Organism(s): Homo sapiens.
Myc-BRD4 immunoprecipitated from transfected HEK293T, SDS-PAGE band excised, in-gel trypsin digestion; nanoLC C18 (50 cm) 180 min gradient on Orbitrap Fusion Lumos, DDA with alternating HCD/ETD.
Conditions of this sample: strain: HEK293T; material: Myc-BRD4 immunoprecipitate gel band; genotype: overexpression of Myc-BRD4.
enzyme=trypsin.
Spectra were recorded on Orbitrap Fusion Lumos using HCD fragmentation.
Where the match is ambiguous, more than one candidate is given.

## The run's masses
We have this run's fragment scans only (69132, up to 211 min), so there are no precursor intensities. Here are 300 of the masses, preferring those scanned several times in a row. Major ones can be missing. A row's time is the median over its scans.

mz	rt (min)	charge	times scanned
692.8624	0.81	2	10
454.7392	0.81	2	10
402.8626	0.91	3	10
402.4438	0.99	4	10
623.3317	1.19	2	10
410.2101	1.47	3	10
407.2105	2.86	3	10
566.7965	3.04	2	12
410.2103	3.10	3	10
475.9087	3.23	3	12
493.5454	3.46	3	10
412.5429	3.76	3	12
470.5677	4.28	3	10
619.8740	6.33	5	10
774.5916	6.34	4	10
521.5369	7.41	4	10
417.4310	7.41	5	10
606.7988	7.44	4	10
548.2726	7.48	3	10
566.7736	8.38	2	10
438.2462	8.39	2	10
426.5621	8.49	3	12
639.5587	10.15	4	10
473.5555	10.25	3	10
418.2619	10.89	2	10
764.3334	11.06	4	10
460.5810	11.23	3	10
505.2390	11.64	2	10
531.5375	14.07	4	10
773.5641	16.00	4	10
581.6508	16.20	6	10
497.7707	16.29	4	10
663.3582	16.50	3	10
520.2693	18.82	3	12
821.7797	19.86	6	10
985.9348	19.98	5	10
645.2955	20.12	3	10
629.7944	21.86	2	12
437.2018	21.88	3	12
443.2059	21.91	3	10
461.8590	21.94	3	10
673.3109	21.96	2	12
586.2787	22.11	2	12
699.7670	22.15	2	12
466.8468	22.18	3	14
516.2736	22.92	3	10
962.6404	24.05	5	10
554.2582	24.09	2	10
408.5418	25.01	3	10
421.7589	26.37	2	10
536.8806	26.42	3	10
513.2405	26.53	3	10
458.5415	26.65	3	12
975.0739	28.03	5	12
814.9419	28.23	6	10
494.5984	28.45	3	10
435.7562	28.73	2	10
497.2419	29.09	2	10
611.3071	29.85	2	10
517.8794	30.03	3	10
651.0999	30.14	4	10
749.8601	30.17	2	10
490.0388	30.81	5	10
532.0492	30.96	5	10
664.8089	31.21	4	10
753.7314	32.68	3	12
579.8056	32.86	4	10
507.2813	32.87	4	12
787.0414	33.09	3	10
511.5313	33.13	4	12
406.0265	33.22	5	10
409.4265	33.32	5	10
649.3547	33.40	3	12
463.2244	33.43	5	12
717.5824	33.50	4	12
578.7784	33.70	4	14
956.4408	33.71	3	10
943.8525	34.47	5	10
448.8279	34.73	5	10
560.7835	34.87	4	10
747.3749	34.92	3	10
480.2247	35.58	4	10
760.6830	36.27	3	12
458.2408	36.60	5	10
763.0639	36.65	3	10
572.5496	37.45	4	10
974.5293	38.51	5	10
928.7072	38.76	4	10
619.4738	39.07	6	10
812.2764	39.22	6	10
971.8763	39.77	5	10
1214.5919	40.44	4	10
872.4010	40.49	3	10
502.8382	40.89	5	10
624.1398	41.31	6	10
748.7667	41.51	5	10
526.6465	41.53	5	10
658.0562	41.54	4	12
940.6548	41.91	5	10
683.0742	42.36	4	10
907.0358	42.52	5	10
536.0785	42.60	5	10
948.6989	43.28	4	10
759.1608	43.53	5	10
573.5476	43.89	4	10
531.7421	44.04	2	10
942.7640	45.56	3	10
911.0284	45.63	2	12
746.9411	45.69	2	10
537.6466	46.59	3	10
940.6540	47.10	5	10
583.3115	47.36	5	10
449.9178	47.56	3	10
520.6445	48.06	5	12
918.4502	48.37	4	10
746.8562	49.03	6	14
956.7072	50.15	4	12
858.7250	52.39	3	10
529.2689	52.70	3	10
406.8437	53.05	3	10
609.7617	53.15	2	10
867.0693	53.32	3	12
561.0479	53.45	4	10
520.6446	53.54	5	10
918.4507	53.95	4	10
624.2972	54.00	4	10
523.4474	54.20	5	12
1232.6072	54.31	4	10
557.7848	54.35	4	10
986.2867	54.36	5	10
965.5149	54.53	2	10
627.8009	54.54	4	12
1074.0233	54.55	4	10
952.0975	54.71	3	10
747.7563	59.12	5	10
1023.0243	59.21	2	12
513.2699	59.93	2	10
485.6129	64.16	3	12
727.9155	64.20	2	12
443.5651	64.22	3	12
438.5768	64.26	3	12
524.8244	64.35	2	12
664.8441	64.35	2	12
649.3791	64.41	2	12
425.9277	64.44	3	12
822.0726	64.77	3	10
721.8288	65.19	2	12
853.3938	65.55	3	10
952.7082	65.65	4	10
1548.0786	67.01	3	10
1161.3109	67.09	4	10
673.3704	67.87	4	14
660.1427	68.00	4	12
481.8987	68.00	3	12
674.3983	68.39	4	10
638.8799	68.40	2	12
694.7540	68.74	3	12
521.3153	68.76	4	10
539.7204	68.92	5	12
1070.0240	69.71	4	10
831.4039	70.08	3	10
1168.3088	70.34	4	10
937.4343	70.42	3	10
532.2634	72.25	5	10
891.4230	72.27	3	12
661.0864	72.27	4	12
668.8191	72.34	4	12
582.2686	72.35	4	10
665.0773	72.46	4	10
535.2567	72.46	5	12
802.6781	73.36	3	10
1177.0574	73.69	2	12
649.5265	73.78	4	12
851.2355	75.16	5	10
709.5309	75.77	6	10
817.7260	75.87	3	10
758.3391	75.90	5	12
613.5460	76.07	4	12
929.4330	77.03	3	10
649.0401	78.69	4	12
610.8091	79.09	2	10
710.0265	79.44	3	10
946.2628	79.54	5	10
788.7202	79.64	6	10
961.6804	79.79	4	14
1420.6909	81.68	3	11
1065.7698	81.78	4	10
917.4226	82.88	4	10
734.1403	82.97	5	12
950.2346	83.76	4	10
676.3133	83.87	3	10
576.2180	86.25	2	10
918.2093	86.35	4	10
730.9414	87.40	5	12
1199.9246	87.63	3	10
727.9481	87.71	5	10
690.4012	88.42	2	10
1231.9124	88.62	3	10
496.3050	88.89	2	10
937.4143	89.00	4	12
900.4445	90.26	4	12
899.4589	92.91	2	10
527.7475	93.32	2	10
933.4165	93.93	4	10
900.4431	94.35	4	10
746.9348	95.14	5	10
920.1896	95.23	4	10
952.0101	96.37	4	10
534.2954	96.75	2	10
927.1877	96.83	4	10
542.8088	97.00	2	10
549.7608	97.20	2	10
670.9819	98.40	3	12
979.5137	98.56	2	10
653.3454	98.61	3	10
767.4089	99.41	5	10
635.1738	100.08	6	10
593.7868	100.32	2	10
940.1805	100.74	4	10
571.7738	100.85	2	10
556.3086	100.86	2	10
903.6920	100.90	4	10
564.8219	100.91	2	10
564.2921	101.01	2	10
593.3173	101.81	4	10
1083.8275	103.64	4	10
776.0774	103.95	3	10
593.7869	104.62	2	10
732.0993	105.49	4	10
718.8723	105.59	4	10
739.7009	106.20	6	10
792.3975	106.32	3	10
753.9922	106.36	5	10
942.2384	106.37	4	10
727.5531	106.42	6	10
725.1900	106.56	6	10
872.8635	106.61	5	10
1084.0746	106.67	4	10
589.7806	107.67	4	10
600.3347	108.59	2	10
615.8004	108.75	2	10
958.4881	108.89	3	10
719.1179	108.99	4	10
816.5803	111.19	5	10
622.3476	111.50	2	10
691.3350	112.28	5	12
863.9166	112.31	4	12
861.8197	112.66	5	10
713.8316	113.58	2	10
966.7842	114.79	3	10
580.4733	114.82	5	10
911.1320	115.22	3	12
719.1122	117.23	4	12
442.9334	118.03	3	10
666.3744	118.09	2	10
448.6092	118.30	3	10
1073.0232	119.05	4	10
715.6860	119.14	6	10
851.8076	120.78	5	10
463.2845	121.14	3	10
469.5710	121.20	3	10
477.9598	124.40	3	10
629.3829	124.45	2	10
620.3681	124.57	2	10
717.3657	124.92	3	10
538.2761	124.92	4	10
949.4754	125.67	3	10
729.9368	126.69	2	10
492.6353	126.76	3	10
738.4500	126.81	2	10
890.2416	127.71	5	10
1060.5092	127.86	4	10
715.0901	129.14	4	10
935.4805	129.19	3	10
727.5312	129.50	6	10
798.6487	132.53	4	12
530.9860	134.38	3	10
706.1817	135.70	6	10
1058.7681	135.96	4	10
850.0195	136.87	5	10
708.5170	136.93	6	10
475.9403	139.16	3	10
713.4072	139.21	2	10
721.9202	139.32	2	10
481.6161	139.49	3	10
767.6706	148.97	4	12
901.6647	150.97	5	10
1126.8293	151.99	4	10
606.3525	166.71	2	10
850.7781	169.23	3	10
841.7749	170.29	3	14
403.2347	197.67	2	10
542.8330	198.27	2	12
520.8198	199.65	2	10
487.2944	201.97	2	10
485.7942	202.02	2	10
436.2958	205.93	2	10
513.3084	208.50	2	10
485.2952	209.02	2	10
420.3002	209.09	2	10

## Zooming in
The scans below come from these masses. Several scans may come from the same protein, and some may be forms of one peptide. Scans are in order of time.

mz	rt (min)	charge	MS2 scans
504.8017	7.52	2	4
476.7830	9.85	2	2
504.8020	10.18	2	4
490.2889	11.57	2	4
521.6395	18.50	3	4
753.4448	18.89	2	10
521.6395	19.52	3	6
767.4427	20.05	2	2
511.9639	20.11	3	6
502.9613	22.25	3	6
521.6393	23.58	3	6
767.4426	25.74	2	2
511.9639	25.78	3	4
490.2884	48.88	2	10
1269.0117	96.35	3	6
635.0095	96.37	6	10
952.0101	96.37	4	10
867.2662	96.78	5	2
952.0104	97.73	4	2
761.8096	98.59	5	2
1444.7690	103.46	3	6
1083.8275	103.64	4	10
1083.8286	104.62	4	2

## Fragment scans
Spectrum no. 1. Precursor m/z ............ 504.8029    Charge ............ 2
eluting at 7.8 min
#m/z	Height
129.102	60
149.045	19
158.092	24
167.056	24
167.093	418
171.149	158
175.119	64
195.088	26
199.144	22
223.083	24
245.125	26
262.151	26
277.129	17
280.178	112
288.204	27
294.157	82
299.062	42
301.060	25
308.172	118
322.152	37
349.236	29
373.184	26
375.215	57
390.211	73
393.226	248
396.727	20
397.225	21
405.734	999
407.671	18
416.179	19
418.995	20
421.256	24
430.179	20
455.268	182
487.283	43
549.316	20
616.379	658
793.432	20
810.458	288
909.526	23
Sequence: VVH(+57.02)IIQSR
Certainty: high
Alternative assignments: nothing close
Protein: Bromodomain-containing protein 4 (BRD4, O60885) (or a close relative)
Interpreted peaks: 405.734 y_6²⁺, 616.379 y_5, 810.458 y_6, 393.226 b_3, 455.268 y_7²⁺, 171.149 a_2, 308.172 internal H(+57.02)I, 280.178 internal H(+57.02)I-CO, 294.157 internal VH(+57.02), 390.211 y_3, 175.119 y_1, 375.215 b_3-H2O, 373.184 y_3-NH3, 245.125 y_2-NH3, 262.151 y_2, 158.092 y_1-NH3, 421.256 internal H(+57.02)II, 909.526 y_7, 199.144 b_2, 397.225 y_6-NH3²⁺, 549.316 internal H(+57.02)IIQ, 793.432 y_6-NH3, 396.727 y_6-H2O²⁺

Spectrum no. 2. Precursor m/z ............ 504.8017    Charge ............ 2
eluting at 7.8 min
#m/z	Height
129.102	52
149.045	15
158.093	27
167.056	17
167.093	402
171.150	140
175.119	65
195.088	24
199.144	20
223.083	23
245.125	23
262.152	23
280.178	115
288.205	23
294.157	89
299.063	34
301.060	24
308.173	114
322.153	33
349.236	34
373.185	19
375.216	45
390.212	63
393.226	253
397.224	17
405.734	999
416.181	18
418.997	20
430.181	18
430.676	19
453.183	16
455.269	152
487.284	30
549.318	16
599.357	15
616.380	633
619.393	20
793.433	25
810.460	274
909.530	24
The same precursor as scan 1 and at about the same time. Shared peaks include that scan's y_1, y_2, y_3, y_5, y_6, y_6²⁺, y_7 and y_7²⁺.
Sequence: VVH(+57.02)IIQSR
Certainty: high
Alternative assignments: nothing close
Protein: Bromodomain-containing protein 4 (BRD4, O60885) (or a close relative)
Interpreted peaks: 405.734 y_6²⁺, 616.380 y_5, 810.460 y_6, 393.226 b_3, 455.269 y_7²⁺, 171.150 a_2, 280.178 internal H(+57.02)I-CO, 308.173 internal H(+57.02)I, 294.157 internal VH(+57.02), 175.119 y_1, 390.212 y_3, 375.216 b_3-H2O, 158.093 y_1-NH3, 793.433 y_6-NH3, 909.530 y_7, 245.125 y_2-NH3, 262.152 y_2, 199.144 b_2, 619.393 b_5, 373.185 y_3-NH3, 397.224 y_6-NH3²⁺, 549.318 internal H(+57.02)IIQ, 599.357 y_5-NH3

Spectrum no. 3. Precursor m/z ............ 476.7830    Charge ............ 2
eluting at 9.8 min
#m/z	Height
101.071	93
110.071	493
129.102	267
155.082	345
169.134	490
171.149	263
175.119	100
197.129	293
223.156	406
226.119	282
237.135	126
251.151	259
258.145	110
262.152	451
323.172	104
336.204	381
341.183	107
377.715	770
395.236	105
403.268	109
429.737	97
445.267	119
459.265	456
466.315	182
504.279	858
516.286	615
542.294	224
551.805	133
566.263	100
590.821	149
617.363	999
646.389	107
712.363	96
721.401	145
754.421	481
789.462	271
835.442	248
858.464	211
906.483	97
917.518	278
Against scan 2, this peptide measures about 56.04 Da lighter. The peaks in common include scan 2's y_1 and y_2. Shifted by that mass, divided by the ion's charge: that scan's y_6 to 754.421, y_6²⁺ to 377.715.
Sequence: VVHIIQ(+0.98)SR
Certainty: very high
Alternative assignments: nothing close
Protein: Bromodomain-containing protein 4 (BRD4, O60885) (or a close relative)
Interpreted peaks: 617.363 y_5, 504.279 y_4, 377.715 y_6²⁺, 110.071 immonium H, 754.421 y_6, 262.152 y_2, 223.156 internal HI-CO, 336.204 b_3, 171.149 a_2, 251.151 internal HI, 237.135 internal VH, 175.119 y_1

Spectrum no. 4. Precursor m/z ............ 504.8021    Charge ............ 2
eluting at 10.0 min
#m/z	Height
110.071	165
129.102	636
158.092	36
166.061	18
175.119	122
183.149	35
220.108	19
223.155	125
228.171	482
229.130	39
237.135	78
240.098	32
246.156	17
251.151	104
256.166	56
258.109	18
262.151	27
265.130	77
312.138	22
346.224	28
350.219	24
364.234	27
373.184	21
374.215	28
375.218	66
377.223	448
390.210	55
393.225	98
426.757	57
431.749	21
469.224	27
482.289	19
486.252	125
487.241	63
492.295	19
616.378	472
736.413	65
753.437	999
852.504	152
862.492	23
The same precursor as scan 2, but 2 min later. A modification may sit on another residue here, which would move the fragments between the two sites. The peaks in common include scan 2's b_3, y_1, y_2, y_3 and y_5.
Sequence: (+57.02)-VVHIIQSR
Certainty: high
Alternative assignments: nothing close
Protein: Bromodomain-containing protein 4 (BRD4, O60885) (or a close relative)
Interpreted peaks: 753.437 y_6, 129.102 a_1, 228.171 a_2, 616.378 y_5, 377.223 y_6²⁺, 110.071 immonium H, 852.504 y_7, 223.155 internal HI-CO, 175.119 y_1, 251.151 internal HI, 393.225 b_3, 237.135 internal VH, 375.218 b_3-H2O, 736.413 y_6-NH3, 426.757 y_7²⁺, 256.166 b_2, 390.210 y_3, 158.092 y_1-NH3, 364.234 internal HII, 262.151 y_2, 350.219 internal VHI, 373.184 y_3-NH3, 492.295 internal HIIQ

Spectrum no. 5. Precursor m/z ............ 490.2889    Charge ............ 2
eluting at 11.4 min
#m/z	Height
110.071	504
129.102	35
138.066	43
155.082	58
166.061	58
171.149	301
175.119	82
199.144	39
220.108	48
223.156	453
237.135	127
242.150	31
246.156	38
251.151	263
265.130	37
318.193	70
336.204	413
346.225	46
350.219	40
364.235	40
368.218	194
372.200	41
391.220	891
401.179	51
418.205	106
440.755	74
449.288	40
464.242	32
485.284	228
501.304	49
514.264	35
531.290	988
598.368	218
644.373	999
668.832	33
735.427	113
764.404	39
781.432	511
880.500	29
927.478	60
Compared with scan 2, the neutral mass is about 29.03 Da lighter. The peaks in common include that scan's b_2 and y_1. Moved by the same mass, divided by the ion's charge: that scan's y_6 to 781.432, y_6²⁺ to 391.220, y_7 to 880.500, y_7²⁺ to 440.755.
Sequence: VVHIIQS(+27.99)R
Certainty: high
Alternative assignments: nothing close
Protein: Bromodomain-containing protein 4 (BRD4, O60885) (or a close relative)
Interpreted peaks: 644.373 y_5, 531.290 y_4, 391.220 y_6²⁺, 781.432 y_6, 110.071 immonium H, 223.156 internal HI-CO, 336.204 b_3, 171.149 a_2, 251.151 internal HI, 237.135 internal VH, 418.205 y_3, 175.119 y_1, 440.755 y_7²⁺, 318.193 b_3-H2O, 401.179 y_3-NH3, 350.219 internal VHI, 364.235 internal HII, 449.288 b_4, 764.404 y_6-NH3, 199.144 b_2, 514.264 y_4-NH3, 242.150 internal IQ, 880.500 y_7

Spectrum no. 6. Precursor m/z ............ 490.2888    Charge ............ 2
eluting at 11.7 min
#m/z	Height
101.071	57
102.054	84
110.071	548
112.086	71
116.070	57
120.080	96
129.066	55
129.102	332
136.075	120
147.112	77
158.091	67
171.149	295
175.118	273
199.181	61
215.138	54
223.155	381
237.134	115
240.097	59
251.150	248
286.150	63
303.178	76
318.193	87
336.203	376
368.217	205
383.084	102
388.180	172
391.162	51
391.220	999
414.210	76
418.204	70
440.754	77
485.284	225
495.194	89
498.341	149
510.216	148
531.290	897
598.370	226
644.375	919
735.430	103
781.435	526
Same precursor as scan 5 and at about the same time. The peaks in common include scan 5's b_3, y_1, y_3, y_4, y_5, y_6, y_6²⁺ and y_7²⁺.
Sequence: VVHIIQS(+27.99)R
Certainty: high
Alternative assignments: nothing close
Protein: Bromodomain-containing protein 4 (BRD4, O60885) (or a close relative)
Interpreted peaks: 391.220 y_6²⁺, 644.375 y_5, 531.290 y_4, 110.071 immonium H, 781.435 y_6, 223.155 internal HI-CO, 336.203 b_3, 171.149 a_2, 175.118 y_1, 251.150 internal HI, 237.134 internal VH, 318.193 b_3-H2O, 440.754 y_7²⁺, 112.086 immonium R-NH3, 418.204 y_3, 158.091 y_1-NH3, 101.071 immonium Q

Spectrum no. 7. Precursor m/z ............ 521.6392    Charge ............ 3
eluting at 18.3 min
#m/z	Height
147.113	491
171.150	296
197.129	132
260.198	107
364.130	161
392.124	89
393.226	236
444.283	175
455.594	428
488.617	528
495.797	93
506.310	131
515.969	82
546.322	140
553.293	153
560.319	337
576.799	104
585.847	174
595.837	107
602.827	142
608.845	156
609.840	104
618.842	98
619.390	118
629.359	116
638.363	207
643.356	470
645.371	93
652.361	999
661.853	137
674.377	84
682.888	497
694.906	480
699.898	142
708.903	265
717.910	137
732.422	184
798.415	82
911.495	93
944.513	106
Compared with scan 1, the neutral mass is about 554.30 Da heavier. The peaks in common include that scan's b_3. Moved by the same mass, divided by the ion's charge: that scan's y_3 to 944.513 (y_8 here), y_6²⁺ to 682.888 (y_11²⁺ here), y_7²⁺ to 732.422 (y_12²⁺ here).
Sequence: VVH(+57.02)IIQSREPSLK
Certainty: high
Alternative assignments: nothing close
Protein: Bromodomain-containing protein 4 (BRD4, O60885)
Interpreted peaks: 652.361 b_11²⁺, 488.617 y_12³⁺, 682.888 y_11²⁺, 147.113 y_1, 643.356 b_11-H2O²⁺, 455.594 y_11³⁺, 560.319 b_9²⁺, 171.150 a_2, 708.903 b_12²⁺, 393.226 b_3, 732.422 y_12²⁺, 444.283 y_4, 585.847 y_10²⁺, 608.845 b_10²⁺, 699.898 b_12-H2O²⁺, 506.310 b_4, 619.390 b_5, 260.198 y_2, 944.513 y_8, 495.797 b_8²⁺, 674.377 y_11-NH3²⁺, 515.969 p-NH3³⁺

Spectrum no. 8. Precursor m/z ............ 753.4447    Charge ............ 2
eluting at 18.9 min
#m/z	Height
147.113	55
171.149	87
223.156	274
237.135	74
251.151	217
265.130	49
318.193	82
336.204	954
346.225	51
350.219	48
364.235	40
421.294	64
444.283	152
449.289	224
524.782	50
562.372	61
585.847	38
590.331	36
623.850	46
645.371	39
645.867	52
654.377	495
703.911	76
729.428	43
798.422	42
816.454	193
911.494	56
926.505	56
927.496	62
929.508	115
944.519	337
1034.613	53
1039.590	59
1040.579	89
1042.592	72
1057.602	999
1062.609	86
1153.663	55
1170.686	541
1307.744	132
Relative to scan 7, this peptide measures about 57.02 Da lighter. The peaks in common include that scan's y_1, y_4, y_8 and y_10²⁺. Moved by the same mass, divided by the ion's charge: scan 7's b_3 to 336.204, b_4 to 449.289, b_5 to 562.372, b_11²⁺ to 623.850, y_11²⁺ to 654.377.
Sequence: VVHIIQSREPSLK
Certainty: very high
Alternative assignments: nothing close
Protein: Bromodomain-containing protein 4 (BRD4, O60885)
Interpreted peaks: 1057.602 y_9, 336.204 b_3, 1170.686 y_10, 654.377 y_11²⁺, 944.519 y_8, 223.156 internal HI-CO, 449.289 b_4, 251.151 internal HI, 816.454 y_7, 444.283 y_4, 1307.744 y_11, 1040.579 y_9-NH3, 171.149 a_2, 1062.609 b_9, 318.193 b_3-H2O, 703.911 y_12²⁺, 237.135 internal VH, 421.294 a_4, 927.496 y_8-NH3, 562.372 b_5, 1039.590 y_9-H2O, 926.505 y_8-H2O, 147.113 y_1, 1153.663 y_10-NH3, 1034.613 a_9, 645.867 y_11-NH3²⁺, 350.219 internal VHI, 623.850 b_11²⁺, 729.428 y_6, 364.235 internal HII, 645.371 y_11-H2O²⁺, 585.847 y_10²⁺

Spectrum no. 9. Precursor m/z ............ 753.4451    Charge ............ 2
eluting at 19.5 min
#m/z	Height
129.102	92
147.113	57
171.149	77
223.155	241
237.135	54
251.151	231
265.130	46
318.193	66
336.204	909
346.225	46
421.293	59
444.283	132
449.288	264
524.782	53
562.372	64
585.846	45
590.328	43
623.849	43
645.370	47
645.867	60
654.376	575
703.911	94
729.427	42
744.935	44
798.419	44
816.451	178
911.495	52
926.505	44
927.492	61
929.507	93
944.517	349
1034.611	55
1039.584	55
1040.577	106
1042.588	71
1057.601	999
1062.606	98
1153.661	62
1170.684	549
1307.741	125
Same precursor as scan 8. The peaks in common include that scan's y_7, y_8, y_9, y_10, y_10²⁺, y_11, y_11²⁺ and y_12²⁺.
Sequence: VVHIIQSREPSLK
Certainty: very high
Alternative assignments: nothing close
Protein: Bromodomain-containing protein 4 (BRD4, O60885)
Interpreted peaks: 1057.601 y_9, 336.204 b_3, 654.376 y_11²⁺, 1170.684 y_10, 944.517 y_8, 449.288 b_4, 223.155 internal HI-CO, 251.151 internal HI, 816.451 y_7, 444.283 y_4, 1307.741 y_11, 1040.577 y_9-NH3, 1062.606 b_9, 703.911 y_12²⁺, 129.102 y_1-H2O, 171.149 a_2, 318.193 b_3-H2O, 562.372 b_5, 1153.661 y_10-NH3, 927.492 y_8-NH3, 645.867 y_11-NH3²⁺, 421.293 a_4, 147.113 y_1, 1034.611 a_9, 1039.584 y_9-H2O, 237.135 internal VH, 645.370 y_11-H2O²⁺, 585.846 y_10²⁺, 926.505 y_8-H2O, 744.935 p-NH3²⁺, 623.849 b_11²⁺, 729.427 y_6

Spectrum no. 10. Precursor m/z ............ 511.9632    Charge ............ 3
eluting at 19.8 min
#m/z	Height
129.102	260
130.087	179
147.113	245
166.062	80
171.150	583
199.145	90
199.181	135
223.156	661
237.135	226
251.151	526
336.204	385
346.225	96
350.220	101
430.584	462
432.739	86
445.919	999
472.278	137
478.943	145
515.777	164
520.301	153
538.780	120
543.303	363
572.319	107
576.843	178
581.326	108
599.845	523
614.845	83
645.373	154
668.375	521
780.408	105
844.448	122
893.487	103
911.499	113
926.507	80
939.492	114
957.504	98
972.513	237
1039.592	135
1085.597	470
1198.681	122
Against scan 9, this peptide measures about 27.99 Da heavier. Shared peaks include that scan's b_3 and y_1. Shifted by that mass: that scan's y_4 to 472.278, y_7 to 844.448, y_8 to 972.513, y_9 to 1085.597, y_10 to 1198.681.
Sequence: VVHIIQSREPS(+27.99)LK
Certainty: high
Alternative assignments: nothing close
Protein: Bromodomain-containing protein 4 (BRD4, O60885)
Interpreted peaks: 445.919 y_11³⁺, 223.156 internal HI-CO, 171.150 a_2, 251.151 internal HI, 599.845 y_10²⁺, 668.375 y_11²⁺, 1085.597 y_9, 336.204 b_3, 543.303 y_9²⁺, 129.102 y_1-H2O, 147.113 y_1, 972.513 y_8, 237.135 internal VH, 130.087 y_1-NH3, 478.943 y_12³⁺, 472.278 y_4, 844.448 y_7, 1198.681 y_10, 350.220 internal VHI, 199.145 b_2

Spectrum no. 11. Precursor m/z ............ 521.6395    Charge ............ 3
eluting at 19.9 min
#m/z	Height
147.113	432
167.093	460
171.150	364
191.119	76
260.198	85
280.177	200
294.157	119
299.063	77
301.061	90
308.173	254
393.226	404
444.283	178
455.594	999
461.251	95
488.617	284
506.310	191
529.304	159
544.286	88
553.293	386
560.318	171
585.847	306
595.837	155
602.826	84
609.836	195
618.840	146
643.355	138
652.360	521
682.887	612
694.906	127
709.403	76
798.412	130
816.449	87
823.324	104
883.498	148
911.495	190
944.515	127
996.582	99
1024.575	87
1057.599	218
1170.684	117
The same precursor as scan 7, but 2 min later. Shared peaks include that scan's y_1, y_2, y_4, y_8, y_10²⁺, y_11²⁺, y_11³⁺ and y_12³⁺.
Sequence: VVH(+57.02)IIQSREPSLK
Certainty: high
Alternative assignments: nothing close
Protein: Bromodomain-containing protein 4 (BRD4, O60885)
Interpreted peaks: 455.594 y_11³⁺, 682.887 y_11²⁺, 652.360 b_11²⁺, 147.113 y_1, 393.226 b_3, 171.150 a_2, 585.847 y_10²⁺, 488.617 y_12³⁺, 308.173 internal H(+57.02)I, 1057.599 y_9, 280.177 internal H(+57.02)I-CO, 506.310 b_4, 444.283 y_4, 560.318 b_9²⁺, 529.304 y_9²⁺, 643.355 b_11-H2O²⁺, 944.515 y_8, 294.157 internal VH(+57.02), 1170.684 y_10, 260.198 y_2

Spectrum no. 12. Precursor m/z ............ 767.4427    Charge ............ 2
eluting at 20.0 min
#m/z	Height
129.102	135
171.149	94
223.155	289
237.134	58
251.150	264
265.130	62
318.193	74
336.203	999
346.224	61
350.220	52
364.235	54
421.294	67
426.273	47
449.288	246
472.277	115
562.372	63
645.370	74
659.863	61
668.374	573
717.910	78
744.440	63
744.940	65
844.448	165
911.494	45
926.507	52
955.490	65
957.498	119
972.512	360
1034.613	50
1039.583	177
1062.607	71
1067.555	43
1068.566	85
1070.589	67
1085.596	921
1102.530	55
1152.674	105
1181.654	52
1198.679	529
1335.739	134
Same neutral mass as scan 10, at another charge and at about the same time. Recurring here: that scan's b_3, y_4, y_7, y_8, y_9, y_10 and y_11²⁺.
Sequence: VVHIIQSREPS(+27.99)LK
Certainty: high
Alternative assignments: nothing close
Protein: Bromodomain-containing protein 4 (BRD4, O60885)
Interpreted peaks: 336.203 b_3, 1085.596 y_9, 668.374 y_11²⁺, 1198.679 y_10, 972.512 y_8, 223.155 internal HI-CO, 251.150 internal HI, 449.288 b_4, 844.448 y_7, 129.102 y_1-H2O, 1335.739 y_11, 472.277 y_4, 171.149 a_2, 1068.566 y_9-NH3, 717.910 y_12²⁺, 318.193 b_3-H2O, 1062.607 b_9, 421.294 a_4, 955.490 y_8-NH3, 562.372 b_5, 659.863 y_11-NH3²⁺, 237.134 internal VH, 364.235 internal HII, 1181.654 y_10-NH3, 350.220 internal VHI, 1034.613 a_9

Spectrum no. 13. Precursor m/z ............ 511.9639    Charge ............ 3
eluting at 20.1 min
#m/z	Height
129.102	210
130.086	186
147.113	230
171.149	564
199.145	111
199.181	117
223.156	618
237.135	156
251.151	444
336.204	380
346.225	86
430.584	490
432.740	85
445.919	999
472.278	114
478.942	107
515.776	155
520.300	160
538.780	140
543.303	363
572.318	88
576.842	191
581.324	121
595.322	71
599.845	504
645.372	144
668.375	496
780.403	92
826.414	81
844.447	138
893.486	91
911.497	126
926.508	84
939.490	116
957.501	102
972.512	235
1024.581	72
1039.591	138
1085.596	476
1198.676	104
Same neutral mass as scan 12, in a different charge state and at about the same time. Shared peaks include scan 12's b_3, y_4, y_7, y_8, y_9, y_10 and y_11²⁺.
Sequence: VVHIIQSREPS(+27.99)LK
Certainty: moderate
Alternative assignments: VVHIIQS(+27.99)REPSLK [very low]
Too few site-determining ions to place the modification firmly.
Protein: Bromodomain-containing protein 4 (BRD4, O60885)
Interpreted peaks, assuming the first: 445.919 y_11³⁺, 223.156 internal HI-CO, 171.149 a_2, 599.845 y_10²⁺, 668.375 y_11²⁺, 1085.596 y_9, 251.151 internal HI, 336.204 b_3, 543.303 y_9²⁺, 972.512 y_8, 147.113 y_1, 129.102 y_1-H2O, 130.086 y_1-NH3, 237.135 internal VH, 844.447 y_7, 472.278 y_4, 199.145 b_2, 478.942 y_12³⁺, 1198.676 y_10

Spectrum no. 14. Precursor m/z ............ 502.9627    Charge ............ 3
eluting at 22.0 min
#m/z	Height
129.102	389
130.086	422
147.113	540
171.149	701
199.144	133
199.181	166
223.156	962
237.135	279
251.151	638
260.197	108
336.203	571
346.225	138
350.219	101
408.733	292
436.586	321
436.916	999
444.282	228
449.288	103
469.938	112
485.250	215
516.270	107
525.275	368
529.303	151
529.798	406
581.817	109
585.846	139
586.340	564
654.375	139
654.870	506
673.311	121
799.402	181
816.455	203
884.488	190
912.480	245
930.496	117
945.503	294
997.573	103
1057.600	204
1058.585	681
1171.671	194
Against scan 9, the neutral mass is about 0.99 Da heavier. Recurring here: scan 9's b_3, b_4, y_1, y_4 and y_7. Moved by the same mass, divided by the ion's charge: scan 9's y_8 to 945.503, y_9 to 1058.585, y_10 to 1171.671, y_10²⁺ to 586.340, y_11²⁺ to 654.870.
Sequence: VVHIIQ(+0.98)SREPSLK
Certainty: very high
Alternative assignments: nothing close
Protein: Bromodomain-containing protein 4 (BRD4, O60885)
Interpreted peaks: 436.916 y_11³⁺, 223.156 internal HI-CO, 171.149 a_2, 1058.585 y_9, 251.151 internal HI, 336.203 b_3, 586.340 y_10²⁺, 147.113 y_1, 654.870 y_11²⁺, 130.086 y_1-NH3, 529.798 y_9²⁺, 129.102 y_1-H2O, 945.503 y_8, 408.733 y_7²⁺, 237.135 internal VH, 444.282 y_4, 816.455 y_7, 1171.671 y_10, 199.144 b_2, 469.938 y_12³⁺, 260.197 y_2, 449.288 b_4, 350.219 internal VHI

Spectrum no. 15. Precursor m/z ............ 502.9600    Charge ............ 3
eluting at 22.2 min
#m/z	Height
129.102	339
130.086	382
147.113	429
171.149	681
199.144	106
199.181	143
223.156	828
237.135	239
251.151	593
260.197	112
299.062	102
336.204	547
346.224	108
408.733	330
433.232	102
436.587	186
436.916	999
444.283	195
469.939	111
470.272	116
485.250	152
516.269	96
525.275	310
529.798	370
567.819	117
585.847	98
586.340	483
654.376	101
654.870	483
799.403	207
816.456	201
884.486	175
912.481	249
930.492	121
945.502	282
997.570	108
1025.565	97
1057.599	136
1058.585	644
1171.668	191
Same precursor as scan 14 and at about the same time. The peaks in common include that scan's y_8, y_9, y_9²⁺, y_10, y_10²⁺, y_11²⁺, y_11³⁺ and y_12³⁺.
Sequence: VVHIIQ(+0.98)SREPSLK
Certainty: very high
Alternative assignments: nothing close
Protein: Bromodomain-containing protein 4 (BRD4, O60885)
Interpreted peaks: 436.916 y_11³⁺, 223.156 internal HI-CO, 171.149 a_2, 1058.585 y_9, 251.151 internal HI, 336.204 b_3, 586.340 y_10²⁺, 654.870 y_11²⁺, 147.113 y_1, 130.086 y_1-NH3, 529.798 y_9²⁺, 129.102 y_1-H2O, 408.733 y_7²⁺, 945.502 y_8, 237.135 internal VH, 816.456 y_7, 444.283 y_4, 1171.668 y_10, 470.272 y_12³⁺+i, 260.197 y_2, 469.939 y_12³⁺, 199.144 b_2

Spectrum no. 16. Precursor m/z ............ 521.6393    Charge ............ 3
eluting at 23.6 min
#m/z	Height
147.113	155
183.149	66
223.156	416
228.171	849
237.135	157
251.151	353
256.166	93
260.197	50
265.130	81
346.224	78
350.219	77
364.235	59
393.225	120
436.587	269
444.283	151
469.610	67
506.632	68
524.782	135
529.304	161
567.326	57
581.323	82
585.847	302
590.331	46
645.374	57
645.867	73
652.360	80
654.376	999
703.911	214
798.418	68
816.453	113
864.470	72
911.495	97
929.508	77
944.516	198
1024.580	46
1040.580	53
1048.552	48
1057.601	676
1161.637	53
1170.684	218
Same precursor as scan 7, but 5 min later. A modification may sit on another residue here, which would move the fragments between the two sites. The peaks in common include that scan's b_3, b_11²⁺, y_1, y_2, y_4, y_8 and y_10²⁺.
Sequence: (+57.02)-VVHIIQSREPSLK
Certainty: high
Alternative assignments: nothing close
Protein: Bromodomain-containing protein 4 (BRD4, O60885)
Interpreted peaks: 654.376 y_11²⁺, 228.171 a_2, 1057.601 y_9, 223.156 internal HI-CO, 251.151 internal HI, 585.847 y_10²⁺, 436.587 y_11³⁺, 1170.684 y_10, 703.911 y_12²⁺, 944.516 y_8, 529.304 y_9²⁺, 237.135 internal VH, 147.113 y_1, 444.283 y_4, 393.225 b_3, 816.453 y_7, 256.166 b_2, 652.360 b_11²⁺, 350.219 internal VHI, 645.867 y_11-NH3²⁺, 469.610 y_12³⁺, 364.235 internal HII, 645.374 y_11-H2O²⁺, 1040.580 y_9-NH3, 260.197 y_2

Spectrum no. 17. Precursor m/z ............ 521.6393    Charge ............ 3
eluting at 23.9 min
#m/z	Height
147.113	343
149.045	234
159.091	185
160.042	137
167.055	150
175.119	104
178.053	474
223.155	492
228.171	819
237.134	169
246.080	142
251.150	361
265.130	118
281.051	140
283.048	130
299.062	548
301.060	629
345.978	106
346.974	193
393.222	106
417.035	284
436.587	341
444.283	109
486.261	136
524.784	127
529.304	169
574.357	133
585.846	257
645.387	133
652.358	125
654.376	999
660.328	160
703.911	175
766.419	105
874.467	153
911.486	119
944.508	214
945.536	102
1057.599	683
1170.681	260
Same precursor as scan 16 and at about the same time. Shared peaks include that scan's y_8, y_9, y_9²⁺, y_10, y_10²⁺, y_11²⁺, y_11³⁺ and y_12²⁺.
Sequence: (+57.02)-VVHIIQSREPSLK
Certainty: high
Alternative assignments: nothing close
Protein: Bromodomain-containing protein 4 (BRD4, O60885)
Interpreted peaks: 654.376 y_11²⁺, 228.171 a_2, 1057.599 y_9, 223.155 internal HI-CO, 251.150 internal HI, 147.113 y_1, 436.587 y_11³⁺, 1170.681 y_10, 585.846 y_10²⁺, 944.508 y_8, 703.911 y_12²⁺, 237.134 internal VH, 529.304 y_9²⁺, 652.358 b_11²⁺, 444.283 y_4, 393.222 b_3

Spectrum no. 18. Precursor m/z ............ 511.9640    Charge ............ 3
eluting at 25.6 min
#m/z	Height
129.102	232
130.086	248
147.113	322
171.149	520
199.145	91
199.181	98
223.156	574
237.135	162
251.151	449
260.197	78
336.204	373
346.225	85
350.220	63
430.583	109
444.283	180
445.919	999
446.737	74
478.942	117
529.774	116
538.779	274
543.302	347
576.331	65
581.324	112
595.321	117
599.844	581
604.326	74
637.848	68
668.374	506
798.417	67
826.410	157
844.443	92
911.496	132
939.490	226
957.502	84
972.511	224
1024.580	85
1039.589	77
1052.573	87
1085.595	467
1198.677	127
Same neutral mass as scan 12, at another charge, but 6 min later. A modification may sit on another residue here, which would move the fragments between the two sites. Recurring here: that scan's b_3, y_8, y_9, y_10 and y_11²⁺.
Sequence: VVHIIQS(+27.99)REPSLK
Certainty: high
Alternative assignments: nothing close
Protein: Bromodomain-containing protein 4 (BRD4, O60885)
Interpreted peaks: 445.919 y_11³⁺, 599.844 y_10²⁺, 223.156 internal HI-CO, 171.149 a_2, 668.374 y_11²⁺, 1085.595 y_9, 251.151 internal HI, 336.204 b_3, 543.302 y_9²⁺, 147.113 y_1, 130.086 y_1-NH3, 129.102 y_1-H2O, 972.511 y_8, 444.283 y_4, 237.135 internal VH, 1198.677 y_10, 478.942 y_12³⁺, 199.145 b_2, 260.197 y_2, 637.848 b_11²⁺, 350.220 internal VHI

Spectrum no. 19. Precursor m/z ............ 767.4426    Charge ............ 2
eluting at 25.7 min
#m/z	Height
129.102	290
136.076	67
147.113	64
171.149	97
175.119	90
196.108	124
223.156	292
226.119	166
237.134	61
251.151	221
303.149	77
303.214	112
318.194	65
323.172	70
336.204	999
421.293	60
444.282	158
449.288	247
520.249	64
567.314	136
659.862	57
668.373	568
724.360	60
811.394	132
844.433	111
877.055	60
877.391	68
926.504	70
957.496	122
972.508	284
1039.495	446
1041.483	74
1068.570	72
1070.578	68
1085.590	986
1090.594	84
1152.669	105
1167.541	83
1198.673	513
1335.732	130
Same precursor as scan 12, but 6 min later. A modification may sit on another residue here, which would move the fragments between the two sites. Shared peaks include that scan's b_3, b_4, y_8, y_9, y_10, y_11 and y_11²⁺.
Sequence: VVHIIQS(+27.99)REPSLK
Certainty: high
Alternative assignments: nothing close
Protein: Bromodomain-containing protein 4 (BRD4, O60885)
Interpreted peaks: 336.204 b_3, 1085.590 y_9, 668.373 y_11²⁺, 1198.673 y_10, 223.156 internal HI-CO, 129.102 y_1-H2O, 972.508 y_8, 449.288 b_4, 251.151 internal HI, 444.282 y_4, 1335.732 y_11, 171.149 a_2, 1090.594 b_9, 1068.570 y_9-NH3, 318.194 b_3-H2O, 147.113 y_1, 237.134 internal VH, 421.293 a_4, 659.862 y_11-NH3²⁺

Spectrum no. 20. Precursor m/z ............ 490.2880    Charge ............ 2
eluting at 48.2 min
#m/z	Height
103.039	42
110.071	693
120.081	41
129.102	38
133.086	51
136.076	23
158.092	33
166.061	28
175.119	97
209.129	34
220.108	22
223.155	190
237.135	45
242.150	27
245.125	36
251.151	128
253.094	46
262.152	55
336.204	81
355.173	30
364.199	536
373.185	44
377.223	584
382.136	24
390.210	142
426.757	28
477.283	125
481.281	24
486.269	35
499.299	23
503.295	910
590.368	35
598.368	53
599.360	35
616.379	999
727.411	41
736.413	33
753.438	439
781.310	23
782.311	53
Relative to scan 2, this peptide measures about 29.03 Da lighter. Shared peaks include that scan's y_1, y_2, y_3 and y_5. Moved by the same mass: scan 2's b_3 to 364.199, b_5 to 590.368.
Sequence: (+27.99)-VVHIIQSR
Certainty: high
Alternative assignments: nothing close
Protein: Bromodomain-containing protein 4 (BRD4, O60885) (or a close relative)
Interpreted peaks: 616.379 y_5, 503.295 y_4, 110.071 immonium H, 377.223 y_6²⁺, 364.199 b_3, 753.438 y_6, 223.155 internal HI-CO, 390.210 y_3, 251.151 internal HI, 477.283 b_4, 175.119 y_1, 336.204 a_3, 262.152 y_2, 598.368 y_5-H2O, 237.135 internal VH, 373.185 y_3-NH3, 245.125 y_2-NH3, 590.368 b_5, 486.269 y_4-NH3, 209.129 b_2-H2O, 736.413 y_6-NH3, 158.092 y_1-NH3, 426.757 y_7²⁺, 242.150 internal IQ, 481.281 p-H2O²⁺

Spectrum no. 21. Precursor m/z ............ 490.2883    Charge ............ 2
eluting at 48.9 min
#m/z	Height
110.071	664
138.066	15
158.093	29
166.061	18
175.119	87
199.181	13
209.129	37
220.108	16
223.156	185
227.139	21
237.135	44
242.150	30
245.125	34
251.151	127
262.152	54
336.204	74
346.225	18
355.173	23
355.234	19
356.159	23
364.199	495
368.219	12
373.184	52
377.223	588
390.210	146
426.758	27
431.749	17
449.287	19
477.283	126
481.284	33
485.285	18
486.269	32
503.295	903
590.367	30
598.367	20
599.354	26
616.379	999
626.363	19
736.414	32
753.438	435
Same precursor as scan 20. Shared peaks include that scan's y_1, y_2, y_3, y_4, y_5, y_6, y_6²⁺ and y_7²⁺.
Sequence: (+27.99)-VVHIIQSR
Certainty: high
Alternative assignments: nothing close
Protein: Bromodomain-containing protein 4 (BRD4, O60885) (or a close relative)
Interpreted peaks: 616.379 y_5, 503.295 y_4, 110.071 immonium H, 377.223 y_6²⁺, 364.199 b_3, 753.438 y_6, 223.156 internal HI-CO, 390.210 y_3, 251.151 internal HI, 477.283 b_4, 175.119 y_1, 336.204 a_3, 262.152 y_2, 373.184 y_3-NH3, 237.135 internal VH, 209.129 b_2-H2O, 245.125 y_2-NH3, 481.284 p-H2O²⁺, 486.269 y_4-NH3, 736.414 y_6-NH3, 242.150 internal IQ, 590.367 b_5, 158.093 y_1-NH3, 426.758 y_7²⁺, 599.354 y_5-NH3, 227.139 b_2, 598.367 y_5-H2O, 355.234 internal IIQ, 449.287 a_4, 485.285 y_4-H2O, 368.219 y_6-H2O²⁺

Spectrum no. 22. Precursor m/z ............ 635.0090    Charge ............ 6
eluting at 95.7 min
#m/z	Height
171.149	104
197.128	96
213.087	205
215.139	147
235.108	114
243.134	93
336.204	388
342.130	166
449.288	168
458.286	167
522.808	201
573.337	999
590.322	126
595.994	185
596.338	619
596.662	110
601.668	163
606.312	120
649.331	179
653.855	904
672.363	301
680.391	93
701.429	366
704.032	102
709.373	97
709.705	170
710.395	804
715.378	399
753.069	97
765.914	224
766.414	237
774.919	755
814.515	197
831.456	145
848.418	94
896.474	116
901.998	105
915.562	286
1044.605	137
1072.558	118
Sequence: VVHIIQSREPSLKNSNPDEIEIDFETLKPSTLR
Certainty: high
Alternative assignments: nothing close
Protein: Bromodomain-containing protein 4 (BRD4, O60885)
Interpreted peaks: 573.337 y_5, 653.855 y_11²⁺, 710.395 y_12²⁺, 774.919 y_13²⁺, 596.338 y_10²⁺, 715.378 b_19³⁺, 336.204 b_3, 701.429 y_6, 672.363 b_18³⁺, 915.562 y_8, 766.414 y_13-H2O²⁺+i, 765.914 y_13-H2O²⁺, 213.087 internal PD, 522.808 y_9²⁺, 814.515 y_7, 449.288 b_4, 458.286 y_8²⁺, 342.130 internal PDE, 601.668 b_16³⁺, 215.139 internal TL, 831.456 y_14²⁺, 1044.605 y_9, 1072.558 b_19²⁺, 901.998 b_16²⁺, 171.149 a_2, 753.069 b_20³⁺, 197.128 internal TL-H2O, 680.391 b_12²⁺, 243.134 internal EI

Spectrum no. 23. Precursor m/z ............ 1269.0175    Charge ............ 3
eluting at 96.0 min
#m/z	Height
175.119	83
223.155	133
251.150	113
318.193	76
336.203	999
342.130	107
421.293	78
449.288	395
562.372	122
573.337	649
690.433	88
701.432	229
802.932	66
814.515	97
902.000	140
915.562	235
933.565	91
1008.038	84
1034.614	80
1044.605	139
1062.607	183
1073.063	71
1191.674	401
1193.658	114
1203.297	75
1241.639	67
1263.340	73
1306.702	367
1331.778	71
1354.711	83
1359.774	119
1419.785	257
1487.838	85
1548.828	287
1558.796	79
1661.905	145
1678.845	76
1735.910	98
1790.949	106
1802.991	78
The same neutral mass as scan 22, at another charge and at about the same time. Recurring here: that scan's b_3, b_4, b_16²⁺, y_5, y_6, y_7, y_8 and y_9.
Sequence: VVHIIQSREPSLKNSNPDEIEIDFETLKPSTLR
Certainty: very high
Alternative assignments: nothing close
Protein: Bromodomain-containing protein 4 (BRD4, O60885)
Interpreted peaks: 336.203 b_3, 573.337 y_5, 1191.674 y_10, 449.288 b_4, 1306.702 y_11, 1548.828 y_13, 1419.785 y_12, 915.562 y_8, 701.432 y_6, 1062.607 b_9, 1661.905 y_14, 902.000 b_16²⁺, 1044.605 y_9, 223.155 internal HI-CO, 562.372 b_5, 1359.774 b_12, 251.150 internal HI, 342.130 internal PDE, 1790.949 y_15, 814.515 y_7, 933.565 b_8, 690.433 b_6, 1008.038 b_18²⁺, 175.119 y_1, 1034.614 a_9, 421.293 a_4, 1802.991 b_16, 318.193 b_3-H2O, 1263.340 p-NH3³⁺, 1331.778 a_12

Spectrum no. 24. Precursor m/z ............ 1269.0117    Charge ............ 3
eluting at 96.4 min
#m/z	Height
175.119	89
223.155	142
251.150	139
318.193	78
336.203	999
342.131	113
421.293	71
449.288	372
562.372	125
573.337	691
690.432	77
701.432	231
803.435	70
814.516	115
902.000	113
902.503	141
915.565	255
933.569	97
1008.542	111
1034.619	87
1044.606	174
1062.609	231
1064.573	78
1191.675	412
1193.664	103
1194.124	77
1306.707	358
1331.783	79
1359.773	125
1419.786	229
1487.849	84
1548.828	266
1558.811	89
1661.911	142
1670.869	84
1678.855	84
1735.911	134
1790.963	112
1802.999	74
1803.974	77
The same neutral mass as scan 22, at another charge. The peaks in common include scan 22's b_3, b_4, b_16²⁺, y_5, y_6, y_7, y_8 and y_9.
Sequence: VVHIIQSREPSLKNSNPDEIEIDFETLKPSTLR
Certainty: very high
Alternative assignments: nothing close
Protein: Bromodomain-containing protein 4 (BRD4, O60885)
Interpreted peaks: 336.203 b_3, 573.337 y_5, 1191.675 y_10, 449.288 b_4, 1306.707 y_11, 1548.828 y_13, 915.565 y_8, 701.432 y_6, 1062.609 b_9, 1419.786 y_12, 1044.606 y_9, 1661.911 y_14, 223.155 internal HI-CO, 902.503 b_16²⁺+i, 251.150 internal HI, 562.372 b_5, 1359.773 b_12, 814.516 y_7, 342.131 internal PDE, 902.000 b_16²⁺, 1790.963 y_15, 933.569 b_8, 175.119 y_1, 1034.619 a_9, 1331.783 a_12, 318.193 b_3-H2O, 690.432 b_6, 1802.999 b_16, 421.293 a_4

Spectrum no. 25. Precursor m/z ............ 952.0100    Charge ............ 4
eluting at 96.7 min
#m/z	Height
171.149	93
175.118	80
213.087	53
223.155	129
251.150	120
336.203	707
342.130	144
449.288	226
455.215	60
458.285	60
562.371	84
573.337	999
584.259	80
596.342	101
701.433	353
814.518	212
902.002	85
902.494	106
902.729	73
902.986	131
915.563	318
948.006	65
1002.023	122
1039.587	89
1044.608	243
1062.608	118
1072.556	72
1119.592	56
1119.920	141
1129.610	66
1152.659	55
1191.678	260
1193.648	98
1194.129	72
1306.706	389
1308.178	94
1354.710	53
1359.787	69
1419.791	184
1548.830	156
The same neutral mass as scan 22, in a different charge state. The peaks in common include that scan's b_19²⁺, y_5, y_6, y_7, y_8, y_8²⁺, y_9 and y_10²⁺.
Sequence: VVHIIQSREPSLKNSNPDEIEIDFETLKPSTLR
Certainty: very high
Alternative assignments: nothing close
Protein: Bromodomain-containing protein 4 (BRD4, O60885)
Interpreted peaks: 573.337 y_5, 336.203 b_3, 1306.706 y_11, 701.433 y_6, 915.563 y_8, 1191.678 y_10, 1044.608 y_9, 449.288 b_4, 814.518 y_7, 1419.791 y_12, 1548.830 y_13, 342.130 internal PDE, 1119.920 y_29³⁺+i, 223.155 internal HI-CO, 1002.023 y_17²⁺, 251.150 internal HI, 1062.608 b_9, 596.342 y_10²⁺, 171.149 a_2, 902.002 b_16²⁺, 562.371 b_5, 175.118 y_1, 584.259 internal PDEIE, 1072.556 b_19²⁺, 1359.787 b_12, 458.285 y_8²⁺, 455.215 internal PDEI, 1119.592 y_29³⁺, 213.087 internal PD

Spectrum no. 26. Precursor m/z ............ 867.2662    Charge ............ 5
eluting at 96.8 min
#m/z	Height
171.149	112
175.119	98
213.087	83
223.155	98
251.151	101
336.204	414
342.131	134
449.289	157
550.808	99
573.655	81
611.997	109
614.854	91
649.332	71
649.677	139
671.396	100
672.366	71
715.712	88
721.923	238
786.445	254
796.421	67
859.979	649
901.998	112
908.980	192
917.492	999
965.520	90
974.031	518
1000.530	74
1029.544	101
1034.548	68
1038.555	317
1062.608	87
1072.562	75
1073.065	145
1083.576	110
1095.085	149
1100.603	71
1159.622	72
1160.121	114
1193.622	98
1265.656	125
Relative to scan 23, this peptide measures about 527.26 Da heavier. Shared peaks include that scan's b_3, b_4, b_9, b_16²⁺ and y_1. Shifted by that mass: scan 23's y_5 to 1100.603 (y_9 here).
Sequence: VVHIIQSREPSLKNSNPDEIEIDFETLKPSTLRELER
Certainty: high
Alternative assignments: nothing close
Protein: Bromodomain-containing protein 4 (BRD4, O60885)
Interpreted peaks: 917.492 y_15²⁺, 859.979 y_14²⁺, 974.031 y_16²⁺, 336.204 b_3, 1038.555 y_17²⁺, 786.445 y_13²⁺, 721.923 y_12²⁺, 908.980 y_15-NH3²⁺, 449.289 b_4, 1095.085 y_18²⁺, 1073.065 b_19²⁺+i, 342.131 internal PDE, 1265.656 y_21²⁺, 1160.121 y_19²⁺+i, 171.149 a_2, 901.998 b_16²⁺, 1083.576 y_9-NH3, 611.997 y_15³⁺, 251.151 internal HI, 1029.544 y_26³⁺, 671.396 y_11²⁺, 550.808 y_9²⁺, 1193.622 b_21²⁺, 175.119 y_1, 223.155 internal HI-CO, 614.854 y_10²⁺, 965.520 y_16-NH3²⁺, 1062.608 b_9, 213.087 internal PD, 573.655 y_14³⁺, 1072.562 b_19²⁺, 1159.622 y_19²⁺, 1100.603 y_9, 672.366 b_18³⁺

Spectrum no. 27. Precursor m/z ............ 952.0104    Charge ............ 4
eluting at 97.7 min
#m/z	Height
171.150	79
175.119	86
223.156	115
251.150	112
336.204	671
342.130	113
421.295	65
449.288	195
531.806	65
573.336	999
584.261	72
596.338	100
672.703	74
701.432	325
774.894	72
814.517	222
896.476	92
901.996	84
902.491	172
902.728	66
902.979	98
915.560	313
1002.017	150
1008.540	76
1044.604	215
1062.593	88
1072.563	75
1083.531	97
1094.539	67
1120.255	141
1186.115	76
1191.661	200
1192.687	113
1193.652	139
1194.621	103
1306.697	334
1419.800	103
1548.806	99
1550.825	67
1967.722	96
The same neutral mass as scan 24, at another charge. Shared peaks include scan 24's y_6, y_7, y_8, y_9, y_10, y_11, y_12 and y_13.
Sequence: VVHIIQSREPSLKNSNPDEIEIDFETLKPSTLR
Certainty: high
Alternative assignments: nothing close
Protein: Bromodomain-containing protein 4 (BRD4, O60885)
Interpreted peaks: 573.336 y_5, 336.204 b_3, 1306.697 y_11, 701.432 y_6, 915.560 y_8, 814.517 y_7, 1044.604 y_9, 1191.661 y_10, 449.288 b_4, 902.491 b_16²⁺+i, 1002.017 y_17²⁺, 223.156 internal HI-CO, 342.130 internal PDE, 251.150 internal HI, 1419.800 y_12, 596.338 y_10²⁺, 1548.806 y_13, 1062.593 b_9, 175.119 y_1, 901.996 b_16²⁺, 171.150 a_2, 1072.563 b_19²⁺, 421.295 a_4, 531.806 b_9²⁺

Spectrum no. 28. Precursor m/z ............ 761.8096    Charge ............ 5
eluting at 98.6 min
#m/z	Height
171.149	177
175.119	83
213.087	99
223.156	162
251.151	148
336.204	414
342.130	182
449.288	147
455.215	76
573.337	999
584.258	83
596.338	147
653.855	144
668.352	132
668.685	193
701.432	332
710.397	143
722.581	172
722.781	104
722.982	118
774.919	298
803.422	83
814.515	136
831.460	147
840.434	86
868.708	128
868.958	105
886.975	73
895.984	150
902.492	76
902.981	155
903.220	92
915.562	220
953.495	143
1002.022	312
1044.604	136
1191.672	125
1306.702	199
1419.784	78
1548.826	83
The same neutral mass as scan 25, in a different charge state, but 2 min later. Shared peaks include scan 25's y_8, y_9, y_10, y_10²⁺, y_11, y_12, y_13 and y_17²⁺.
Sequence: VVHIIQSREPSLKNSNPDEIEIDFETLKPSTLR
Certainty: very high
Alternative assignments: nothing close
Protein: Bromodomain-containing protein 4 (BRD4, O60885)
Interpreted peaks: 573.337 y_5, 336.204 b_3, 701.432 y_6, 1002.022 y_17²⁺, 774.919 y_13²⁺, 915.562 y_8, 1306.702 y_11, 668.685 y_17³⁺+i, 342.130 internal PDE, 171.149 a_2, 223.156 internal HI-CO, 895.984 y_15²⁺, 251.151 internal HI, 449.288 b_4, 831.460 y_14²⁺, 596.338 y_10²⁺, 653.855 y_11²⁺, 710.397 y_12²⁺, 953.495 y_16²⁺, 814.515 y_7, 1044.604 y_9, 668.352 y_17³⁺, 1191.672 y_10, 213.087 internal PD, 175.119 y_1, 584.258 internal PDEIE, 1548.826 y_13, 1419.784 y_12, 455.215 internal PDEI, 886.975 y_15-H2O²⁺

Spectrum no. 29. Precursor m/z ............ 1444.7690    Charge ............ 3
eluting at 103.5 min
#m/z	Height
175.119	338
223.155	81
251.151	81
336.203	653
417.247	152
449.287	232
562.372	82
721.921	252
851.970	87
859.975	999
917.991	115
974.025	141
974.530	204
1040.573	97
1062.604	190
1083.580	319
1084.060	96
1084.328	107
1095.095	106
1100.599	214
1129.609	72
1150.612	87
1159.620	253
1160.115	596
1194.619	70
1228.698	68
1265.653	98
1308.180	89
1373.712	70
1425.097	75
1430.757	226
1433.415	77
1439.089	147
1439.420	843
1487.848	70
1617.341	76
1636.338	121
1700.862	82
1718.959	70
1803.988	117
Same neutral mass as scan 26, at another charge, but 7 min later. Recurring here: scan 26's y_1, y_9, y_12²⁺, y_14²⁺, y_16²⁺, y_18²⁺, y_19²⁺ and y_21²⁺.
Sequence: VVHIIQSREPSLKNSNPDEIEIDFETLKPSTLRELER
Certainty: high
Alternative assignments: nothing close
Protein: Bromodomain-containing protein 4 (BRD4, O60885)
Interpreted peaks: 859.975 y_14²⁺, 336.203 b_3, 1160.115 y_19²⁺+i, 175.119 y_1, 1083.580 y_9-NH3, 1159.620 y_19²⁺, 721.921 y_12²⁺, 449.287 b_4, 1100.599 y_9, 974.530 y_16²⁺+i, 1062.604 b_9, 417.247 y_3, 1439.089 p-NH3³⁺, 974.025 y_16²⁺, 1095.095 y_18²⁺, 1265.653 y_21²⁺, 1150.612 y_19-H2O²⁺, 562.372 b_5, 223.155 internal HI-CO, 251.151 internal HI, 1718.959 y_14, 1228.698 y_10

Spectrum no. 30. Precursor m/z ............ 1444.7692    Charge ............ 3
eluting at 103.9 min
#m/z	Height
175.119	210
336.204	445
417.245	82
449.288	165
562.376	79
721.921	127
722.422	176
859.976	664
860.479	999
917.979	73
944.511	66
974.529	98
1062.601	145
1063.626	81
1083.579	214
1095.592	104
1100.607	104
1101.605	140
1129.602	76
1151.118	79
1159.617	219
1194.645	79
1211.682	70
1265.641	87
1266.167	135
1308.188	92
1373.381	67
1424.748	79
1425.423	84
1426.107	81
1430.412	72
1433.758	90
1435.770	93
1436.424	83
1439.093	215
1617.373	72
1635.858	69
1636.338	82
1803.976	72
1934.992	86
Same precursor as scan 29 and at about the same time. The peaks in common include that scan's b_5, b_9, y_1, y_3, y_9, y_12²⁺, y_14²⁺ and y_19²⁺.
Sequence: VVHIIQSREPSLKNSNPDEIEIDFETLKPSTLRELER
Certainty: high
Alternative assignments: nothing close
Protein: Bromodomain-containing protein 4 (BRD4, O60885)
Interpreted peaks: 860.479 y_14²⁺+i, 859.976 y_14²⁺, 336.204 b_3, 1159.617 y_19²⁺, 1439.093 p-NH3³⁺, 1083.579 y_9-NH3, 175.119 y_1, 722.422 y_12²⁺+i, 449.288 b_4, 1062.601 b_9, 1101.605 y_9+i, 721.921 y_12²⁺, 1100.607 y_9, 417.245 y_3, 562.376 b_5, 1211.682 y_10-NH3, 1635.858 y_28²⁺

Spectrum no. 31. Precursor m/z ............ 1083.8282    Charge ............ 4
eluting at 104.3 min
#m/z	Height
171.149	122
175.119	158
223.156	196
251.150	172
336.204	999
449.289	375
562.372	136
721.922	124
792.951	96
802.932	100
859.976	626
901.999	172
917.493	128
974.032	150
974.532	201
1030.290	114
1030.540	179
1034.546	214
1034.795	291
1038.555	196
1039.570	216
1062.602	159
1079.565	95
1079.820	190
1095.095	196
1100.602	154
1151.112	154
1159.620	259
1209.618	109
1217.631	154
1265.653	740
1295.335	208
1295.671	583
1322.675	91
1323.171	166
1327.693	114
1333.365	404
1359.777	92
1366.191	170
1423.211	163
The same neutral mass as scan 29, at another charge. Recurring here: that scan's y_1, y_9, y_12²⁺, y_14²⁺, y_16²⁺, y_18²⁺, y_19²⁺ and y_21²⁺.
Sequence: VVHIIQSREPSLKNSNPDEIEIDFETLKPSTLRELER
Certainty: very high
Alternative assignments: nothing close
Protein: Bromodomain-containing protein 4 (BRD4, O60885)
Interpreted peaks: 336.204 b_3, 1265.653 y_21²⁺, 859.976 y_14²⁺, 1295.671 y_33³⁺+i, 449.289 b_4, 1159.620 y_19²⁺, 1295.335 y_33³⁺, 974.532 y_16²⁺+i, 223.156 internal HI-CO, 1095.095 y_18²⁺, 1038.555 y_17²⁺, 1079.820 p-NH3⁴⁺+i, 901.999 b_16²⁺, 251.150 internal HI, 1366.191 y_23²⁺, 1323.171 y_22²⁺+i, 1423.211 y_24²⁺, 1062.602 b_9, 175.119 y_1, 1100.602 y_9, 1151.112 y_19-NH3²⁺, 974.032 y_16²⁺, 562.372 b_5, 917.493 y_15²⁺, 721.922 y_12²⁺, 171.149 a_2, 792.951 b_14-NH3²⁺, 1079.565 p-NH3⁴⁺, 1359.777 b_12, 1322.675 y_22²⁺

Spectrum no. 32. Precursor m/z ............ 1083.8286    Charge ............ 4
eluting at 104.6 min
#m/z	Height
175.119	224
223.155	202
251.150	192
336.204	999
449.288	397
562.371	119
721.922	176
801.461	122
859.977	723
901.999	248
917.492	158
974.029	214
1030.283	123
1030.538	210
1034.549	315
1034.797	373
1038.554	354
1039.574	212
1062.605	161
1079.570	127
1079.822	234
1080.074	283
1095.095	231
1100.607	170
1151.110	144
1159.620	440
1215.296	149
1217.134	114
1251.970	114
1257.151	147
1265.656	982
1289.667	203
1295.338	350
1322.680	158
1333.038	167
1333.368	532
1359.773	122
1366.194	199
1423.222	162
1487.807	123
Same neutral mass as scan 29, in a different charge state. Recurring here: scan 29's y_1, y_9, y_12²⁺, y_14²⁺, y_16²⁺, y_18²⁺, y_19²⁺ and y_21²⁺.
Sequence: VVHIIQSREPSLKNSNPDEIEIDFETLKPSTLRELER
Certainty: very high
Alternative assignments: nothing close
Protein: Bromodomain-containing protein 4 (BRD4, O60885)
Interpreted peaks: 336.204 b_3, 1265.656 y_21²⁺, 859.977 y_14²⁺, 1333.368 y_34³⁺+i, 1159.620 y_19²⁺, 449.288 b_4, 1038.554 y_17²⁺, 1295.338 y_33³⁺, 1080.074 p-NH3⁴⁺+2i, 901.999 b_16²⁺, 1079.822 p-NH3⁴⁺+i, 1095.095 y_18²⁺, 175.119 y_1, 974.029 y_16²⁺, 223.155 internal HI-CO, 1366.194 y_23²⁺, 251.150 internal HI, 721.922 y_12²⁺, 1100.607 y_9, 1333.038 y_34³⁺, 1423.222 y_24²⁺, 1062.605 b_9, 1322.680 y_22²⁺, 917.492 y_15²⁺, 1257.151 y_21-NH3²⁺, 1151.110 y_19-NH3²⁺, 1079.570 p-NH3⁴⁺, 801.461 b_14²⁺, 1359.773 b_12, 562.371 b_5, 1217.134 y_20²⁺

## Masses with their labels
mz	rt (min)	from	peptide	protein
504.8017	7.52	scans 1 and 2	VVH(+57.02)IIQSR	BRD4 (or a close relative)
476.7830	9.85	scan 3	VVHIIQ(+0.98)SR	BRD4 (or a close relative)
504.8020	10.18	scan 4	(+57.02)-VVHIIQSR	BRD4 (or a close relative)
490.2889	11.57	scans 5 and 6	VVHIIQS(+27.99)R	BRD4 (or a close relative)
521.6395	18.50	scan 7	VVH(+57.02)IIQSREPSLK	BRD4
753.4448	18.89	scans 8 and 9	VVHIIQSREPSLK	BRD4
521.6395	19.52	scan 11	VVH(+57.02)IIQSREPSLK	BRD4
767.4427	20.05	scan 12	VVHIIQSREPS(+27.99)LK	BRD4
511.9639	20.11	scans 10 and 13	VVHIIQSREPS(+27.99)LK	BRD4
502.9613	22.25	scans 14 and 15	VVHIIQ(+0.98)SREPSLK	BRD4
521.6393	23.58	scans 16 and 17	(+57.02)-VVHIIQSREPSLK	BRD4
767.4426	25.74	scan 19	VVHIIQS(+27.99)REPSLK	BRD4
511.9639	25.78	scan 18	VVHIIQS(+27.99)REPSLK	BRD4
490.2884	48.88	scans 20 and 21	(+27.99)-VVHIIQSR	BRD4 (or a close relative)
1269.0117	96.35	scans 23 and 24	VVHIIQSREPSLKNSNPDEIEIDFETLKPSTLR	BRD4
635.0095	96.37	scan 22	VVHIIQSREPSLKNSNPDEIEIDFETLKPSTLR	BRD4
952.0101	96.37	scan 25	VVHIIQSREPSLKNSNPDEIEIDFETLKPSTLR	BRD4
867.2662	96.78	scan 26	VVHIIQSREPSLKNSNPDEIEIDFETLKPSTLRELER	BRD4
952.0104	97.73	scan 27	VVHIIQSREPSLKNSNPDEIEIDFETLKPSTLR	BRD4
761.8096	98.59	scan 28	VVHIIQSREPSLKNSNPDEIEIDFETLKPSTLR	BRD4
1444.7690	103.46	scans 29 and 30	VVHIIQSREPSLKNSNPDEIEIDFETLKPSTLRELER	BRD4
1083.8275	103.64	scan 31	VVHIIQSREPSLKNSNPDEIEIDFETLKPSTLRELER	BRD4
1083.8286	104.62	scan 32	VVHIIQSREPSLKNSNPDEIEIDFETLKPSTLRELER	BRD4

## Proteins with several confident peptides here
- Scans 1, 2, 3, 4, 5, 6, 7, 8, 9, 10, 11, 12, 13, 14, 15, 16, 17, 18, 19, 20, 21, 22, 23, 24, 25, 26, 27, 28, 29, 30, 31 and 32: 4 peptides of Bromodomain-containing protein 4 (BRD4, O60885). These scans cover residues 633-669 of its 1362 residues. 1 of the peptides could also come from a close relative.